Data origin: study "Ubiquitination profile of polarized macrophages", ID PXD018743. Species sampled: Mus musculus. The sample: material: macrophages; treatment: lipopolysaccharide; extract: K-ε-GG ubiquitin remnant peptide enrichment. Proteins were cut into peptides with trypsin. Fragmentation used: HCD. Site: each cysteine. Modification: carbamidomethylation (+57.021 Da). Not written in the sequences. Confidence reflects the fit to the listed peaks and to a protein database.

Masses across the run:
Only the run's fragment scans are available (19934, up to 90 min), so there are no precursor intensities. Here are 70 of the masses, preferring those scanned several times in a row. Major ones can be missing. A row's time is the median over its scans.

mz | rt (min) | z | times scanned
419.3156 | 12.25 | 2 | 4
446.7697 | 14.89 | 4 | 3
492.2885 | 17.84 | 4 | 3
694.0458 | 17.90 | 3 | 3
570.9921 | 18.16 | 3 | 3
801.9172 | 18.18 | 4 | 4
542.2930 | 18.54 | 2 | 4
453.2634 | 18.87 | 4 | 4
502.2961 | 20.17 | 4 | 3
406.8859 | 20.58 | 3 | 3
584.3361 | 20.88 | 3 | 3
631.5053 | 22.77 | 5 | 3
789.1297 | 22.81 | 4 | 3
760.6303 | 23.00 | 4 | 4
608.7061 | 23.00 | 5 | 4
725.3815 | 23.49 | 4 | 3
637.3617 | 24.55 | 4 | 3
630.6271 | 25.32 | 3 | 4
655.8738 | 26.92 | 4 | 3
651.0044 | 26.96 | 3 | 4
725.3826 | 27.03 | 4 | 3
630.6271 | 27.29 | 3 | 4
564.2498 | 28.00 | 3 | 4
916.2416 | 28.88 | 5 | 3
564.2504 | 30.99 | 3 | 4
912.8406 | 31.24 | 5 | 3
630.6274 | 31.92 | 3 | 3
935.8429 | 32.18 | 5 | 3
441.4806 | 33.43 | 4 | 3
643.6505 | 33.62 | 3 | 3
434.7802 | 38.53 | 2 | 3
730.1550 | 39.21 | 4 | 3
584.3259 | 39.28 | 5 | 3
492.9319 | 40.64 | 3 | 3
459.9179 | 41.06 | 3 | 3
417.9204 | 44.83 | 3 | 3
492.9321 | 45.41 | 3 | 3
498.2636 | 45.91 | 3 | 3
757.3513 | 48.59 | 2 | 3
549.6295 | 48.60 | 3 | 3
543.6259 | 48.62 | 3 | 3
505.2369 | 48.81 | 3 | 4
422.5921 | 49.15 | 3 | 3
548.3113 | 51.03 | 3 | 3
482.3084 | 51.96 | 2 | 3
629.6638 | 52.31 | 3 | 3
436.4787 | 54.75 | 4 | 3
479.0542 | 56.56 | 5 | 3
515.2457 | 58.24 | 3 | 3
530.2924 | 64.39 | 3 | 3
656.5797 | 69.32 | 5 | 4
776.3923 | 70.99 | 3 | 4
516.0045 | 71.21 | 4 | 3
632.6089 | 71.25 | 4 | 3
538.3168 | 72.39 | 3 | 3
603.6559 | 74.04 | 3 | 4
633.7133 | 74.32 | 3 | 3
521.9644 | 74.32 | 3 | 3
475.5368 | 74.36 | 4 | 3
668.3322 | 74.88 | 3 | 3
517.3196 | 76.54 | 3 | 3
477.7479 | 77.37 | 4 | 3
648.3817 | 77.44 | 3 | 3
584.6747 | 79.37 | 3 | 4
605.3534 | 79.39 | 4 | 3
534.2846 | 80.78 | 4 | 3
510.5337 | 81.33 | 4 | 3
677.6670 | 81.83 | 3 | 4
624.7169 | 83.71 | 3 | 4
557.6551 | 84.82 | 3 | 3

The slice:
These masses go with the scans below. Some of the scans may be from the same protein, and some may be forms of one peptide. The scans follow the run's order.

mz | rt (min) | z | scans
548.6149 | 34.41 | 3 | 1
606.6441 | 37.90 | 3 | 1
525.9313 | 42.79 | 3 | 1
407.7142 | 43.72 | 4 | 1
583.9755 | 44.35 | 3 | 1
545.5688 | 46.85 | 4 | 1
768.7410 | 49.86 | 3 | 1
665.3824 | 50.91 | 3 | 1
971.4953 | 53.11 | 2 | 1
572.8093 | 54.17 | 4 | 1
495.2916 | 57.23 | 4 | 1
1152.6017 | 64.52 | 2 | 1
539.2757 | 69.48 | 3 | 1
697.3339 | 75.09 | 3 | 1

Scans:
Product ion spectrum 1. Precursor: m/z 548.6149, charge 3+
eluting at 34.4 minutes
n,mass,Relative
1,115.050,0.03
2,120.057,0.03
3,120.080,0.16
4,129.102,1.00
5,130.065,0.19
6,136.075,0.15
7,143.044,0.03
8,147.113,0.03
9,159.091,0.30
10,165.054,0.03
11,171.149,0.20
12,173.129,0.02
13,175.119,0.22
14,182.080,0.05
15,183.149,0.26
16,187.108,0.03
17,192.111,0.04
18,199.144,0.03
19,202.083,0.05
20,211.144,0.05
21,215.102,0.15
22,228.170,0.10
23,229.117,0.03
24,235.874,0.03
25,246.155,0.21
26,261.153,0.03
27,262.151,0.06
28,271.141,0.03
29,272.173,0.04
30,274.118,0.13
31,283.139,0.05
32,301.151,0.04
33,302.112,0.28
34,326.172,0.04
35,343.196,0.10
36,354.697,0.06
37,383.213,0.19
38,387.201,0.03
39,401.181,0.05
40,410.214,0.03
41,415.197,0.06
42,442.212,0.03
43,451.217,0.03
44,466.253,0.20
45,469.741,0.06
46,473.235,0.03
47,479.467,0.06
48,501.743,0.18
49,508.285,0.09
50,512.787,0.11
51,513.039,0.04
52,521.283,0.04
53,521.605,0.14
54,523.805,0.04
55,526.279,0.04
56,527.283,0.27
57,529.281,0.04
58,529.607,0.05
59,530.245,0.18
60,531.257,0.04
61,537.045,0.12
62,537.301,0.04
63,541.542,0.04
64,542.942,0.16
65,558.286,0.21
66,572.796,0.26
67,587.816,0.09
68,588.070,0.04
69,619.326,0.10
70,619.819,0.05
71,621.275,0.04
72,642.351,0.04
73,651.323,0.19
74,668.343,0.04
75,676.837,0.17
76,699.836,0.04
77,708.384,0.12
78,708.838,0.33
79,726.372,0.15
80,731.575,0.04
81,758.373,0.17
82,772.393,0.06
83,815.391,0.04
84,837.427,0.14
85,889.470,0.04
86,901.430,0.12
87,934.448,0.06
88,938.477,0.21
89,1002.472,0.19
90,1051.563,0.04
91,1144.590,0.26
Marked peaks:
175.119 y1
246.155 y2
383.213 y3
192.111 y3++
530.245 y4
772.393 y5
901.430 y6
451.217 y6++
1002.472 y7
501.743 y7++
558.286 y8++
651.323 y9++
708.838 y10++
758.373 y11++
228.170 b2
343.196 b3
529.281 b4
642.351 b5
699.836 b10++
466.253 y4-CH4SO
708.384 y5-CH4SO
837.427 y6-CH4SO
442.212 y6-H2O++
938.477 y7-CH4SO
469.741 y7-CH4SO++
1051.563 y8-CH4SO
619.326 y9-CH4SO++
676.837 y10-CH4SO++
211.144 b2-NH3
326.172 b3-NH3
726.372 b6-NH3
527.283 prec-CH4SO+++
542.942 prec-NH3+++
401.181 internal VDW
415.197 internal DWL
473.235 internal TEK(gg)
159.091 imm(W)
Assignment: KVDWLTEK(gg)M(ox)HAR [very high]

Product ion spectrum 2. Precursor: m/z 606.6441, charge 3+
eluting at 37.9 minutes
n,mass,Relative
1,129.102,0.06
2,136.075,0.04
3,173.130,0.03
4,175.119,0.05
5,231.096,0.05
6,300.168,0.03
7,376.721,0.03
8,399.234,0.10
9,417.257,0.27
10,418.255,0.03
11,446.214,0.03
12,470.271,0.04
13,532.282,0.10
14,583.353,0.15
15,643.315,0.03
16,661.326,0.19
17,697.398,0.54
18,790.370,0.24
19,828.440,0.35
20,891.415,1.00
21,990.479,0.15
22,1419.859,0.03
Marked peaks: none
Assignment: no confident match

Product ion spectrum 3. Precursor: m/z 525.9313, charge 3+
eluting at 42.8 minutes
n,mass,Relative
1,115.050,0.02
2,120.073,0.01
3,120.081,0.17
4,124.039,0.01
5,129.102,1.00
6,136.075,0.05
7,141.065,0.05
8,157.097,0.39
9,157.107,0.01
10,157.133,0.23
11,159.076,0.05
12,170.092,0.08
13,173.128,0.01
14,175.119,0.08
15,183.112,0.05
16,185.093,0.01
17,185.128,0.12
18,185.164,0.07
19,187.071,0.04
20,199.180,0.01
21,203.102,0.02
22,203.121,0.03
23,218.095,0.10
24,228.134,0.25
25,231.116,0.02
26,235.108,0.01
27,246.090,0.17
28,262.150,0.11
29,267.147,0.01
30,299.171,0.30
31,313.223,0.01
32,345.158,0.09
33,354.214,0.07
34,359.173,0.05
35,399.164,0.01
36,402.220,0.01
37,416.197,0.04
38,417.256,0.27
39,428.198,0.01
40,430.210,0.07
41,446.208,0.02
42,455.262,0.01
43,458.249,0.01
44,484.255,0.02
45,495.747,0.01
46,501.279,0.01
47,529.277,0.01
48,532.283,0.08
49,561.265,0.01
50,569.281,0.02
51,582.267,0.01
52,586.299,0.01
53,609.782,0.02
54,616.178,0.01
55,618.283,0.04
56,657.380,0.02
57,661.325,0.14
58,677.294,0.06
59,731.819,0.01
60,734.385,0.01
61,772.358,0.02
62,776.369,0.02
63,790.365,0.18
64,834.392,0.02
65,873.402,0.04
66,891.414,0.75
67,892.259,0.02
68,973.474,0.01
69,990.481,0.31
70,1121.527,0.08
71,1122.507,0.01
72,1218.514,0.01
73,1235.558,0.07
Marked peaks:
175.119 y1
417.256 y2
532.283 y3
661.325 y4
790.365 y5
891.414 y6
446.208 y6++
990.481 y7
495.747 y7++
1121.527 y8
561.265 y8++
1235.558 y9
618.283 y9++
157.097 b2
228.134 b3
455.262 b5
586.299 b6
157.107 y1-H2O
772.358 y5-H2O
873.402 y6-H2O
129.102 a2
157.133 internal AI-CO
185.128 internal AI
203.121 internal MV-CO
218.095 internal NM-CO
231.116 internal MV
246.090 internal NM
299.171 internal AIN
345.158 internal NMV
359.173 internal INM
430.210 internal AINM
Assignment: GVAINMVTEEDK(gg)R [very high]

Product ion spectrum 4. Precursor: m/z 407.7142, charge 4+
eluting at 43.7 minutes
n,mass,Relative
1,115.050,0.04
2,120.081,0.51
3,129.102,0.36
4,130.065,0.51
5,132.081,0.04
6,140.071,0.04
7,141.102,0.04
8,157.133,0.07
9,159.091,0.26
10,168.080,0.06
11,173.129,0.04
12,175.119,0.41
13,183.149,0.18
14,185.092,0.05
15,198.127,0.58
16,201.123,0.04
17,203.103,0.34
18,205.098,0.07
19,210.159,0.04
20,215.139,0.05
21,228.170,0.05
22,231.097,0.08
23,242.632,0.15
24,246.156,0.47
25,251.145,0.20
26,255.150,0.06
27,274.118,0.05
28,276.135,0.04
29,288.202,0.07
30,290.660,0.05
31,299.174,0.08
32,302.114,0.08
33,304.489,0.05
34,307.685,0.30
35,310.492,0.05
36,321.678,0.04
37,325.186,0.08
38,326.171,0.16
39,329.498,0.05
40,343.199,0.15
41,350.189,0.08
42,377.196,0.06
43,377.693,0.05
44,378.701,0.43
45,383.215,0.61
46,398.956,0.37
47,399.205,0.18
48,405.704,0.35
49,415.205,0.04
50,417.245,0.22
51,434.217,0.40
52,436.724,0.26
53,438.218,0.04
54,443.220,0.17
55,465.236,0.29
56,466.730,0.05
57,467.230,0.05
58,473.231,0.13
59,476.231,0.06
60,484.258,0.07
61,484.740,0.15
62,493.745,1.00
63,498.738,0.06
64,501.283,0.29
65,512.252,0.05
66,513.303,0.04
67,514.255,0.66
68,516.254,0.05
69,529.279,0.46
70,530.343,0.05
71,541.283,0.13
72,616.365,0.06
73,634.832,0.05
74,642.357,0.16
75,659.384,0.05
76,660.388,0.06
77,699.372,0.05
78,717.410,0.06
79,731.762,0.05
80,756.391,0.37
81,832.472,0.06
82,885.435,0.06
Against scan 1, the neutral mass is about 16.00 Da lighter. Recurring here: that scan's b2, b3, b4, b5, y1, y2 and y3. Shifted by that mass, divided by the ion's charge: scan 1's y4 to 514.255, y5 to 756.391, y6 to 885.435, y6++ to 443.220, y7++ to 493.745.
Marked peaks:
175.119 y1
246.156 y2
383.215 y3
514.255 y4
756.391 y5
378.701 y5++
885.435 y6
443.220 y6++
493.745 y7++
329.498 y7+++
228.170 b2
343.199 b3
529.279 b4
642.357 b5
321.678 b5++
436.724 b7++
434.217 y6-H2O++
484.740 y7-H2O++
541.283 y8-H2O++
210.159 b2-H2O
325.186 b3-H2O
326.171 b3-NH3
512.252 b4-NH3
501.283 a4
203.103 internal TE-CO
215.139 internal LT
231.097 internal TE
274.118 internal DW-CO
302.114 internal DW
159.091 imm(W)
Assignment: KVDWLTEK(gg)MHAR [very high]

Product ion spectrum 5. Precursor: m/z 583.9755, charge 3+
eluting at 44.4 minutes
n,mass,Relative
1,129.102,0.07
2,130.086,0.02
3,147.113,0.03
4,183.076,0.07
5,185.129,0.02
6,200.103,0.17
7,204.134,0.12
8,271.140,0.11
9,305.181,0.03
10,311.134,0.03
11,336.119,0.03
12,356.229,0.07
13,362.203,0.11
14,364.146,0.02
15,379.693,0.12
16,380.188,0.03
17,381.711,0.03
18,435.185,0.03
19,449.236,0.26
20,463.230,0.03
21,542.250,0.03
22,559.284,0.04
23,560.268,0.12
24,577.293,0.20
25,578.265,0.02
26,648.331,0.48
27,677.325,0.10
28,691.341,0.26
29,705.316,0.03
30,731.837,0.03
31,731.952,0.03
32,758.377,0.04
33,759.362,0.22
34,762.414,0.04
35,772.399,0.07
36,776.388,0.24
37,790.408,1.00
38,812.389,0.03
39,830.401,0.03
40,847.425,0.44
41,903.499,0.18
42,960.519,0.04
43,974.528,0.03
Marked peaks:
147.113 y1
204.134 y2
305.181 y3
362.203 y4
449.236 y5
577.293 y6
648.331 y7
776.388 y8
847.425 y9
960.519 y10
356.229 b2
691.341 b5
790.408 b6
903.499 b7
974.528 b8
129.102 y1-H2O
130.086 y1-NH3
560.268 y6-NH3
758.377 y8-H2O
759.362 y8-NH3
379.693 y8-H2O++
380.188 y8-NH3++
830.401 y9-NH3
559.284 b4-NH3
772.399 b6-H2O
762.414 a6
185.129 internal IA
200.103 internal AQ
271.140 internal AQA
336.119 internal GYD
435.185 internal GYDV
463.230 internal K(gg)GY
Assignment: IK(gg)GYDVIAQAQSGTGK [very high]

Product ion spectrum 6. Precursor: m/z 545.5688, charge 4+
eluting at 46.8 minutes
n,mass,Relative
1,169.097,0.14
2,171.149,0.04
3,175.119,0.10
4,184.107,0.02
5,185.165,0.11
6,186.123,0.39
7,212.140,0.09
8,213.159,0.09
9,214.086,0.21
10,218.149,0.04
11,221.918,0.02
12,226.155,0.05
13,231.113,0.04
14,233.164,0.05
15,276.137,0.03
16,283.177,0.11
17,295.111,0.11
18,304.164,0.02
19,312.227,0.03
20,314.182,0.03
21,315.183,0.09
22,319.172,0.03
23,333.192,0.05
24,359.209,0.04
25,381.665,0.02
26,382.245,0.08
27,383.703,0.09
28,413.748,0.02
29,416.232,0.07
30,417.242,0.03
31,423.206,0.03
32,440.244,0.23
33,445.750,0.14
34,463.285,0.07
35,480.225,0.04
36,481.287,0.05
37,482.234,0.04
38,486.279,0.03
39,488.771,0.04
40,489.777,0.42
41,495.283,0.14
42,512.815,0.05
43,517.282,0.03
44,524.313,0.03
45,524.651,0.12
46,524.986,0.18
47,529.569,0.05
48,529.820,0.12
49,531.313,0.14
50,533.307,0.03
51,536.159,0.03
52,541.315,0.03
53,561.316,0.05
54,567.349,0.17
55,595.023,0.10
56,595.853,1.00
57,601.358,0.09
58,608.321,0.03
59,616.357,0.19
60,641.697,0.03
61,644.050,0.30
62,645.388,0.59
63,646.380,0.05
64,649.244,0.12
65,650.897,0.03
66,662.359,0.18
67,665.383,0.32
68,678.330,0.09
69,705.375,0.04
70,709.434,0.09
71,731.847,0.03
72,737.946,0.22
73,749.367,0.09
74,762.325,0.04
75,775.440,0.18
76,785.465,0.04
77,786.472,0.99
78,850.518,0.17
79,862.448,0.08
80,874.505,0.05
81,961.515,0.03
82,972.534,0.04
Marked peaks:
175.119 y1
319.172 y3
482.234 y4
383.703 y7++
440.244 y8++
489.777 y9++
595.853 y11++
645.388 y12++
709.434 y13++
737.946 y14++
786.472 y15++
524.651 y15+++
850.518 y16++
567.349 y16+++
616.357 y17+++
665.383 y18+++
531.313 y19++++
186.123 b2
333.192 b3
480.225 b4
608.321 b5
705.375 b6
445.750 b8++
495.283 b9++
601.358 b11++
650.897 b12++
678.330 y6-NH3
749.367 y7-NH3
862.448 y8-NH3
961.515 y9-NH3
169.097 b2-NH3
315.183 b3-H2O
416.232 b4-CH4SO
972.534 b9-NH3
486.279 b9-H2O++
529.569 prec-CH4SO++++
541.315 prec-NH3++++
185.165 internal VL-CO
213.159 internal VL
226.155 internal KP
276.137 internal M(ox)K
283.177 internal KPG
295.111 internal FM(ox)
312.227 internal VVL
382.245 internal PGKV
423.206 internal KFM(ox)
524.986 y15+++ M+1
529.820 prec-CH4SO++++ M+1
Assignment: GKFM(ox)KPGKVVLVLAGRYSGR [very high]

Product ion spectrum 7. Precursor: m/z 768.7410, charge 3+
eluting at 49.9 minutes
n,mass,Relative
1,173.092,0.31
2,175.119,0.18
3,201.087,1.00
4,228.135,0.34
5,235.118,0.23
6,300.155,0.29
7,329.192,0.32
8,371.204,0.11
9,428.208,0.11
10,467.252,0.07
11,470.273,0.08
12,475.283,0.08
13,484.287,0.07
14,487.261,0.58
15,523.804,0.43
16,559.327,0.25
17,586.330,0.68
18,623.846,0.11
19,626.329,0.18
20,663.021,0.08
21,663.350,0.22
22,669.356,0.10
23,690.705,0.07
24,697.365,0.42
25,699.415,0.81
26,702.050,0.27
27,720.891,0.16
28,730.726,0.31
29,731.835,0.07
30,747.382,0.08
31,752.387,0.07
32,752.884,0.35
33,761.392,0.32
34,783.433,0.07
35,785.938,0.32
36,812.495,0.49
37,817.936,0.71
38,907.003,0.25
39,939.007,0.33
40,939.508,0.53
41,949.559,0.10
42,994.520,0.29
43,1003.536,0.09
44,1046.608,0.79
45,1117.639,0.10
Marked peaks:
175.119 y1
329.192 y3
487.261 y5
586.330 y6
699.415 y7
812.495 y8
949.559 y9
475.283 y9++
1046.608 y10
523.804 y10++
1117.639 y11
559.327 y11++
623.846 y12++
697.365 y13++
761.392 y14++
817.936 y15++
939.007 y16++
702.050 y18+++
201.087 b2
300.155 b3
428.208 b4
783.433 b6
752.387 y14-H2O++
752.884 y14-NH3++
785.938 y15-CH4SO++
907.003 y16-CH4SO++
994.520 y17-NH3++
173.092 a2
228.135 internal VQ
235.118 internal PH
371.204 internal QK(gg)
470.273 internal VQK(gg)
484.287 internal QK(gg)L
939.508 y16++ M+1
Assignment: AEVQK(gg)LQM(ox)EAPHIIVGTPGR [very high]

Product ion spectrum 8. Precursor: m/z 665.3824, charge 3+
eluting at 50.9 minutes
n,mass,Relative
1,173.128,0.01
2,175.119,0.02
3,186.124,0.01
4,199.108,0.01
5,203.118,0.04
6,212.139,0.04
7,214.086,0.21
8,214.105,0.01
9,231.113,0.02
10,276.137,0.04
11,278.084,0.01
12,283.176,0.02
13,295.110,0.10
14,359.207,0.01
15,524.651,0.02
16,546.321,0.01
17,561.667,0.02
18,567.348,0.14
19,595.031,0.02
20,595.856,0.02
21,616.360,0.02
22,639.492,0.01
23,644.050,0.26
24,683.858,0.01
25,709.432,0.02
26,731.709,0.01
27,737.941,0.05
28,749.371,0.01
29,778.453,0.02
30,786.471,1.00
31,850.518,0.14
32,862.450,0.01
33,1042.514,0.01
Compared with scan 6, the neutral mass is about 185.12 Da lighter. Shared peaks include that scan's y11++, y13++, y14++, y15++, y15+++, y16++, y16+++ and y17+++. Shifted by that mass: scan 6's b4 to 295.110 (b2 here).
Marked peaks:
175.119 y1
546.321 y10++
595.856 y11++
709.432 y13++
737.941 y14++
786.471 y15++
524.651 y15+++
850.518 y16++
567.348 y16+++
616.360 y17+++
295.110 b2
749.371 y7-NH3
862.450 y8-NH3
231.113 b2-CH4SO
359.207 b3-CH4SO
644.050 prec-CH4SO+++
186.124 internal GK
276.137 internal M(ox)K
283.176 internal KPG
Assignment: FM(ox)KPGKVVLVLAGRYSGR [high]

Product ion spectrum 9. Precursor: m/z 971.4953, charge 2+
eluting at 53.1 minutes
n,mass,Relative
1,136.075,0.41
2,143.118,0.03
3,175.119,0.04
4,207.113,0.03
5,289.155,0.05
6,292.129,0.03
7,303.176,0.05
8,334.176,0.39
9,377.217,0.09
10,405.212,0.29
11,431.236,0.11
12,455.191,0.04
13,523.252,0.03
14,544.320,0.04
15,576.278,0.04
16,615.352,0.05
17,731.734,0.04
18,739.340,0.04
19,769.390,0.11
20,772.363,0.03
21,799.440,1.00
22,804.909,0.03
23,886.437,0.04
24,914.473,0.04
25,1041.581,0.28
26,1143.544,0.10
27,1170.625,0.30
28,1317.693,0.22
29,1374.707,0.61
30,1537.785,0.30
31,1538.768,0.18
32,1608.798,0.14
Marked peaks:
175.119 y1
303.176 y2
431.236 y3
544.320 y4
615.352 y5
799.440 y7
1041.581 y8
1170.625 y9
1317.693 y10
1374.707 y11
1537.785 y12
769.390 y12++
1608.798 y13
804.909 y13++
886.437 y14++
334.176 b3
405.212 b4
772.363 b7
1143.544 b9
143.118 a2
377.217 a4
292.129 internal AYG
455.191 internal YAYG
576.278 internal GFEK(gg)
136.075 imm(Y)
Assignment: GIYAYGFEK(gg)PSAIQQR [very high]

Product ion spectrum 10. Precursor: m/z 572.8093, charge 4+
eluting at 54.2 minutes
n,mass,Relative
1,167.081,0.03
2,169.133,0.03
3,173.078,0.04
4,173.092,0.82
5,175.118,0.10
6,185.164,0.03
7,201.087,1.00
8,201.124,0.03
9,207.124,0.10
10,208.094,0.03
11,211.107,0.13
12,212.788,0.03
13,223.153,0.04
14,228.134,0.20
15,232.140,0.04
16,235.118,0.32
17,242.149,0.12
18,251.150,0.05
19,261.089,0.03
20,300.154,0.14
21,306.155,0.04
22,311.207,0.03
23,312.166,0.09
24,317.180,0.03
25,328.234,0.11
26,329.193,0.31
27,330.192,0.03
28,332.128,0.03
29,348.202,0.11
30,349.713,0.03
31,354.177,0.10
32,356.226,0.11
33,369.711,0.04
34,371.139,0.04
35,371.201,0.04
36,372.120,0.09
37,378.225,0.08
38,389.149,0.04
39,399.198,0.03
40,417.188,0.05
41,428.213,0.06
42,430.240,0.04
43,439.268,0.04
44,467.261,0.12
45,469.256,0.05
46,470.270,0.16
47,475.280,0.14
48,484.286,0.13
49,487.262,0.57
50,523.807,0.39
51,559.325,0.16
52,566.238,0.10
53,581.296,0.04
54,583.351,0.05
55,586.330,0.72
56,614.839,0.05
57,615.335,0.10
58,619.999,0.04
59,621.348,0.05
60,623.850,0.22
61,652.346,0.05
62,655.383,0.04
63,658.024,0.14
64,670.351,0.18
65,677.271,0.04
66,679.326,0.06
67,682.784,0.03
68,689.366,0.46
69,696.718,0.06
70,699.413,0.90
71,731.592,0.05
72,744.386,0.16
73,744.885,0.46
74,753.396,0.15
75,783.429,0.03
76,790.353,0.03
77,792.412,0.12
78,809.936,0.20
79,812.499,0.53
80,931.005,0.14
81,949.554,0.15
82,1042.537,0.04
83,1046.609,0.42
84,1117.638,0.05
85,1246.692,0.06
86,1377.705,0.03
Compared with scan 7, this peptide measures about 15.99 Da lighter. Shared peaks include that scan's y8, y9, y9++, y10, y10++, y11, y11++ and y12++. Moved by the same mass, divided by the ion's charge: scan 7's y13++ to 689.366, y14++ to 753.396, y15++ to 809.936, y16++ to 931.005, y18+++ to 696.718.
Marked peaks:
175.118 y1
232.140 y2
329.193 y3
430.240 y4
487.262 y5
586.330 y6
699.413 y7
812.499 y8
949.554 y9
475.280 y9++
1046.609 y10
523.807 y10++
1117.638 y11
559.325 y11++
1246.692 y12
623.850 y12++
689.366 y13++
753.396 y14++
809.936 y15++
931.005 y16++
696.718 y18+++
201.087 b2
300.154 b3
428.213 b4
670.351 b5
783.429 b6
1042.537 b8
312.166 y3-NH3
469.256 y5-H2O
614.839 y12-H2O++
615.335 y12-NH3++
744.386 y14-H2O++
744.885 y14-NH3++
652.346 b5-H2O
173.092 a2
207.124 internal PH-CO
223.153 internal HI-CO
228.134 internal VQ
235.118 internal PH
242.149 internal LQ
251.150 internal HI
261.089 internal ME
306.155 internal APH
328.234 internal K(gg)L-CO
332.128 internal MEA
348.202 internal PHI
356.226 internal K(gg)L
371.139 internal QME-H2O
371.201 internal QK(gg)
389.149 internal QME
470.270 internal VQK(gg)
484.286 internal QK(gg)L
583.351 internal VQK(gg)L
Assignment: AEVQK(gg)LQMEAPHIIVGTPGR [very high]

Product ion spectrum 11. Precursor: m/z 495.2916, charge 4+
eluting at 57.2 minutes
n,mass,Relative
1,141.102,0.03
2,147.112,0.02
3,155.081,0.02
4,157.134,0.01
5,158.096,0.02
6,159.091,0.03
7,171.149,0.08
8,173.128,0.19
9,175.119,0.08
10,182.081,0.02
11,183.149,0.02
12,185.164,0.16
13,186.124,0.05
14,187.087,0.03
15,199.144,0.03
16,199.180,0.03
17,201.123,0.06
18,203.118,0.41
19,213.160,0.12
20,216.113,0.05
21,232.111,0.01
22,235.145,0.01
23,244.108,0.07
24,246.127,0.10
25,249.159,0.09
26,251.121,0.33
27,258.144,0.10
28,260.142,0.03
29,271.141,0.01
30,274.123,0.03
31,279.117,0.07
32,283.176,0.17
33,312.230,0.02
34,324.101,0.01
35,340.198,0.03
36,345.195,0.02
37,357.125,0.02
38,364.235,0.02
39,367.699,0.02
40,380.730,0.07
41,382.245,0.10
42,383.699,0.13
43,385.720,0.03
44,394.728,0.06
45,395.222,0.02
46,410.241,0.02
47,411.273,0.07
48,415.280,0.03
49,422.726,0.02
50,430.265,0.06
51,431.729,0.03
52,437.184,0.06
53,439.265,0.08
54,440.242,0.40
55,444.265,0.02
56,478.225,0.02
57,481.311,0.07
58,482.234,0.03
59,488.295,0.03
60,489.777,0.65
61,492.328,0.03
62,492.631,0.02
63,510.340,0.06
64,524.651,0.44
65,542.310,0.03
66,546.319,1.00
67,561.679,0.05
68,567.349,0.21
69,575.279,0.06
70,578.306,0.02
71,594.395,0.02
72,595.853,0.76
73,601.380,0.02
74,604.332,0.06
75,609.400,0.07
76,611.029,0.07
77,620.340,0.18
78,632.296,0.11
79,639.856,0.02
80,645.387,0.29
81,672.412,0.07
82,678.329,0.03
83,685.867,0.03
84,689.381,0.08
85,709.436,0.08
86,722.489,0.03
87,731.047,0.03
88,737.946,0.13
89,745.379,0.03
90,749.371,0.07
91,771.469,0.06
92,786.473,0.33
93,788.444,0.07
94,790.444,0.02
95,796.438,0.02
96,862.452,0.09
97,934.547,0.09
Compared with scan 8, this peptide measures about 15.99 Da lighter. Shared peaks include that scan's y1, y10++, y11++, y13++, y14++, y15++, y15+++ and y16+++. Moved by the same mass, divided by the ion's charge: scan 8's b2 to 279.117, y17+++ to 611.029.
Marked peaks:
175.119 y1
482.234 y4
383.699 y7++
440.242 y8++
489.777 y9++
546.319 y10++
595.853 y11++
645.387 y12++
709.436 y13++
737.946 y14++
786.473 y15++
524.651 y15+++
567.349 y16+++
611.029 y17+++
279.117 b2
689.381 b6
345.195 b6++
788.444 b7
394.728 b7++
444.265 b8++
678.329 y6-NH3
749.371 y7-NH3
862.452 y8-NH3
431.729 y8-NH3++
385.720 b7-H2O++
251.121 a2
155.081 internal PG
171.149 internal VV-CO
185.164 internal VL-CO
186.124 internal GK
199.144 internal VV
213.160 internal VL
260.142 internal MK
283.176 internal KPG
312.230 internal VVL
382.245 internal PGKV
411.273 internal KPGK
481.311 internal PGKVV
594.395 internal PGKVVL
Assignment: FMKPGKVVLVLAGRYSGR [very high]

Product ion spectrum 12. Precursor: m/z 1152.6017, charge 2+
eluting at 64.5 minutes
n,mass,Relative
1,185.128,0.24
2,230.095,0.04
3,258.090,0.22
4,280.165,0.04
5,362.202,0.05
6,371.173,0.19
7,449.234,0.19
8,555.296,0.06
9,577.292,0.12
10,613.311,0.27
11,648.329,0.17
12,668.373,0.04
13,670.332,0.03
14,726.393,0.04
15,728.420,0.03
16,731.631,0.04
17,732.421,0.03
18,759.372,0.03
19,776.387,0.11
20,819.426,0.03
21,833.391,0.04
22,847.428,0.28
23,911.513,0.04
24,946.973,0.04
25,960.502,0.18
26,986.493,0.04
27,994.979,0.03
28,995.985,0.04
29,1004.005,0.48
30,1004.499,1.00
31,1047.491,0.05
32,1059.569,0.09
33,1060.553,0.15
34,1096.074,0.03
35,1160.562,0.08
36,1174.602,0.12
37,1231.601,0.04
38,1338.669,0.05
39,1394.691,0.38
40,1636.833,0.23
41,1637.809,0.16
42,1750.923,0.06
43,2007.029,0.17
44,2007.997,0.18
Marked peaks:
362.202 y4
449.234 y5
577.292 y6
648.329 y7
776.387 y8
847.428 y9
960.502 y10
1059.569 y11
1174.602 y12
1394.691 y14
1636.833 y15
1004.005 y18++
1060.553 y19++
185.128 b2
555.296 b5
668.373 b6
759.372 y8-NH3
946.973 y17-NH3++
994.979 y18-H2O++
230.095 internal PC-CO
258.090 internal PC
371.173 internal LPC
613.311 internal PCIK(gg)
670.332 internal PCIK(gg)G
833.391 internal PCIK(gg)GY
1004.499 y18++ M+1
Assignment: AILPCIK(gg)GYDVIAQAQSGTGK [low]; alternatively AIIPCIK(gg)GYDVIAQAQSGTGK [low]
Mass alone cannot separate the I and L versions.

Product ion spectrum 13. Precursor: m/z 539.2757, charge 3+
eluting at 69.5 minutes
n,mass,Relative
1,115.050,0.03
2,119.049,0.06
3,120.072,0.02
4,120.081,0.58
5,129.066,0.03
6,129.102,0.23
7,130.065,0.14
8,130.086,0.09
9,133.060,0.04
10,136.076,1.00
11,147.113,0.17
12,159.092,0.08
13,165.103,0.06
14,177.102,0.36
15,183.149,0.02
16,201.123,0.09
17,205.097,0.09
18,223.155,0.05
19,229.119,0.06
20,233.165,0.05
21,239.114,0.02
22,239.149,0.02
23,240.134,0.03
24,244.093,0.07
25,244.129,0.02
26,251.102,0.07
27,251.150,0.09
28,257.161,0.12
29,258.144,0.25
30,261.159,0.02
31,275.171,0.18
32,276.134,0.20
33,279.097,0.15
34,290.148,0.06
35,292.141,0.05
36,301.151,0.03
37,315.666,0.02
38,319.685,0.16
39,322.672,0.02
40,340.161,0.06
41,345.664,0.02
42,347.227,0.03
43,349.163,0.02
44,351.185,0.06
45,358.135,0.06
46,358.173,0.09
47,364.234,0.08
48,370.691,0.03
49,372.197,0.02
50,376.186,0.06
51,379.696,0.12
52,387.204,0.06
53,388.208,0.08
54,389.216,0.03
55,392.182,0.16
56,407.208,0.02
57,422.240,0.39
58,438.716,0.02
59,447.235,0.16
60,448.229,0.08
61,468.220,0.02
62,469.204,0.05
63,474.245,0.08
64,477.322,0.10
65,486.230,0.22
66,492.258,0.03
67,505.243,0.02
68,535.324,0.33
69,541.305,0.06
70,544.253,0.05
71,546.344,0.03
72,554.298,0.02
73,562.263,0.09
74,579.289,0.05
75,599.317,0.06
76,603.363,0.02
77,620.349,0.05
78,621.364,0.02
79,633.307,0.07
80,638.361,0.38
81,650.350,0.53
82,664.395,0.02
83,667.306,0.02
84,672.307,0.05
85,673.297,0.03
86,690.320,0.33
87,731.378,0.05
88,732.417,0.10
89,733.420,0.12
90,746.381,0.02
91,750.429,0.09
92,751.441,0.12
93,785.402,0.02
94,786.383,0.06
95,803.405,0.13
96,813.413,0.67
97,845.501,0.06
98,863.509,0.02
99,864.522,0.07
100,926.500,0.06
Marked peaks:
147.113 y1
275.171 y2
422.240 y3
535.324 y4
650.350 y5
813.413 y6
407.208 y6++
926.500 y7
205.097 b2
447.235 b3
562.263 b4
690.320 b5
345.664 b5++
803.405 b6
129.102 y1-H2O
130.086 y1-NH3
257.161 y2-H2O
258.144 y2-NH3
544.253 b4-H2O
672.307 b5-H2O
673.297 b5-NH3
786.383 b6-NH3
177.102 a2
201.123 internal DI-CO
229.119 internal DI
233.165 internal IF-CO
244.093 internal DQ
251.102 internal YD-CO
261.159 internal IF
276.134 internal FQ
279.097 internal YD
358.173 internal K(gg)D
376.186 internal DIF
389.216 internal IFQ
392.182 internal IYD
486.230 internal K(gg)DQ
505.243 internal FK(gg)D
599.317 internal K(gg)DQI
120.081 imm(F)
136.076 imm(Y)
Assignment: GFK(gg)DQIYDIFQK [very high]
Likely also present: HLILWSLLPGHTVK (3+, m/z 538.66): b2 251.150, y3 347.227, b3 364.234, b4 477.322, y5 541.305, y6 638.361, b6 750.429, y7 751.441, b7 863.509

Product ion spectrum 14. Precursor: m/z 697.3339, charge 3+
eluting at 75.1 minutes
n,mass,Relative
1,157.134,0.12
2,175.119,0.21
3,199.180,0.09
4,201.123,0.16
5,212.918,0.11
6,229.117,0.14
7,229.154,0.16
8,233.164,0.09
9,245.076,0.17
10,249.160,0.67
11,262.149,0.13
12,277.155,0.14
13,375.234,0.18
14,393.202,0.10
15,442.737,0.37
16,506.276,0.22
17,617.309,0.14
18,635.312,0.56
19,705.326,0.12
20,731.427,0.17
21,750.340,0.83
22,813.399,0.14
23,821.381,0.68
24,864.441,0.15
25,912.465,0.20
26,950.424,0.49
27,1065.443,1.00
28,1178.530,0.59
Marked peaks:
175.119 y1
262.149 y2
375.234 y3
506.276 y4
635.312 y5
750.340 y6
821.381 y7
950.424 y8
1065.443 y9
1178.530 y10
277.155 b2
813.399 b5
912.465 b6
617.309 y5-H2O
249.160 a2
201.123 internal LS
229.117 internal LD
245.076 internal DE
Assignment: YIK(gg)M(ox)FVLDEADEMLSR [very high]

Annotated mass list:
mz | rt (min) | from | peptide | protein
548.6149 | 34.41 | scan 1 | KVDWLTEK(gg)M(ox)HAR | Eif4a1 (or a close relative)
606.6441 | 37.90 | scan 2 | unlabelled | -
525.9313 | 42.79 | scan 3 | GVAINMVTEEDK(gg)R | Eif4a1
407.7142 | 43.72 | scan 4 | KVDWLTEK(gg)MHAR | Eif4a1 (or a close relative)
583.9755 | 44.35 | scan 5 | IK(gg)GYDVIAQAQSGTGK | Eif4a1 (or a close relative)
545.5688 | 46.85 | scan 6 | GKFM(ox)KPGKVVLVLAGRYSGR | Rpl27
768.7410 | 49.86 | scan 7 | AEVQK(gg)LQM(ox)EAPHIIVGTPGR | Eif4a1
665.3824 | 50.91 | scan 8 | FM(ox)KPGKVVLVLAGRYSGR | Rpl27
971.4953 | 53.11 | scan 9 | GIYAYGFEK(gg)PSAIQQR | Eif4a1 (or a close relative)
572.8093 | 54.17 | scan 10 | AEVQK(gg)LQMEAPHIIVGTPGR | Eif4a1
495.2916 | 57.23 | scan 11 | FMKPGKVVLVLAGRYSGR | Rpl27
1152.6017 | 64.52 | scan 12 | AILPCIK(gg)GYDVIAQAQSGTGK (I or L uncertain) | Eif4a1 (or a close relative)
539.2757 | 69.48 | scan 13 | GFK(gg)DQIYDIFQK | Eif4a1
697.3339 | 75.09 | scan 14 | YIK(gg)M(ox)FVLDEADEMLSR | Eif4a1

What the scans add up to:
- Scans 1, 3, 4, 5, 7, 9, 10, 12, 13 and 14: 8 peptides of Eukaryotic initiation factor 4A-I (Eif4a1, P60843). These scans cover residues 46-82, 142-161, 175-202, 284-295 and 370-382 of its 406 residues. 4 of the peptides could also come from a close relative.
- Scans 6, 8 and 11: 2 peptides of Large ribosomal subunit protein eL27 (Rpl27, P61358). These scans cover residues 2-21 of its 136 residues.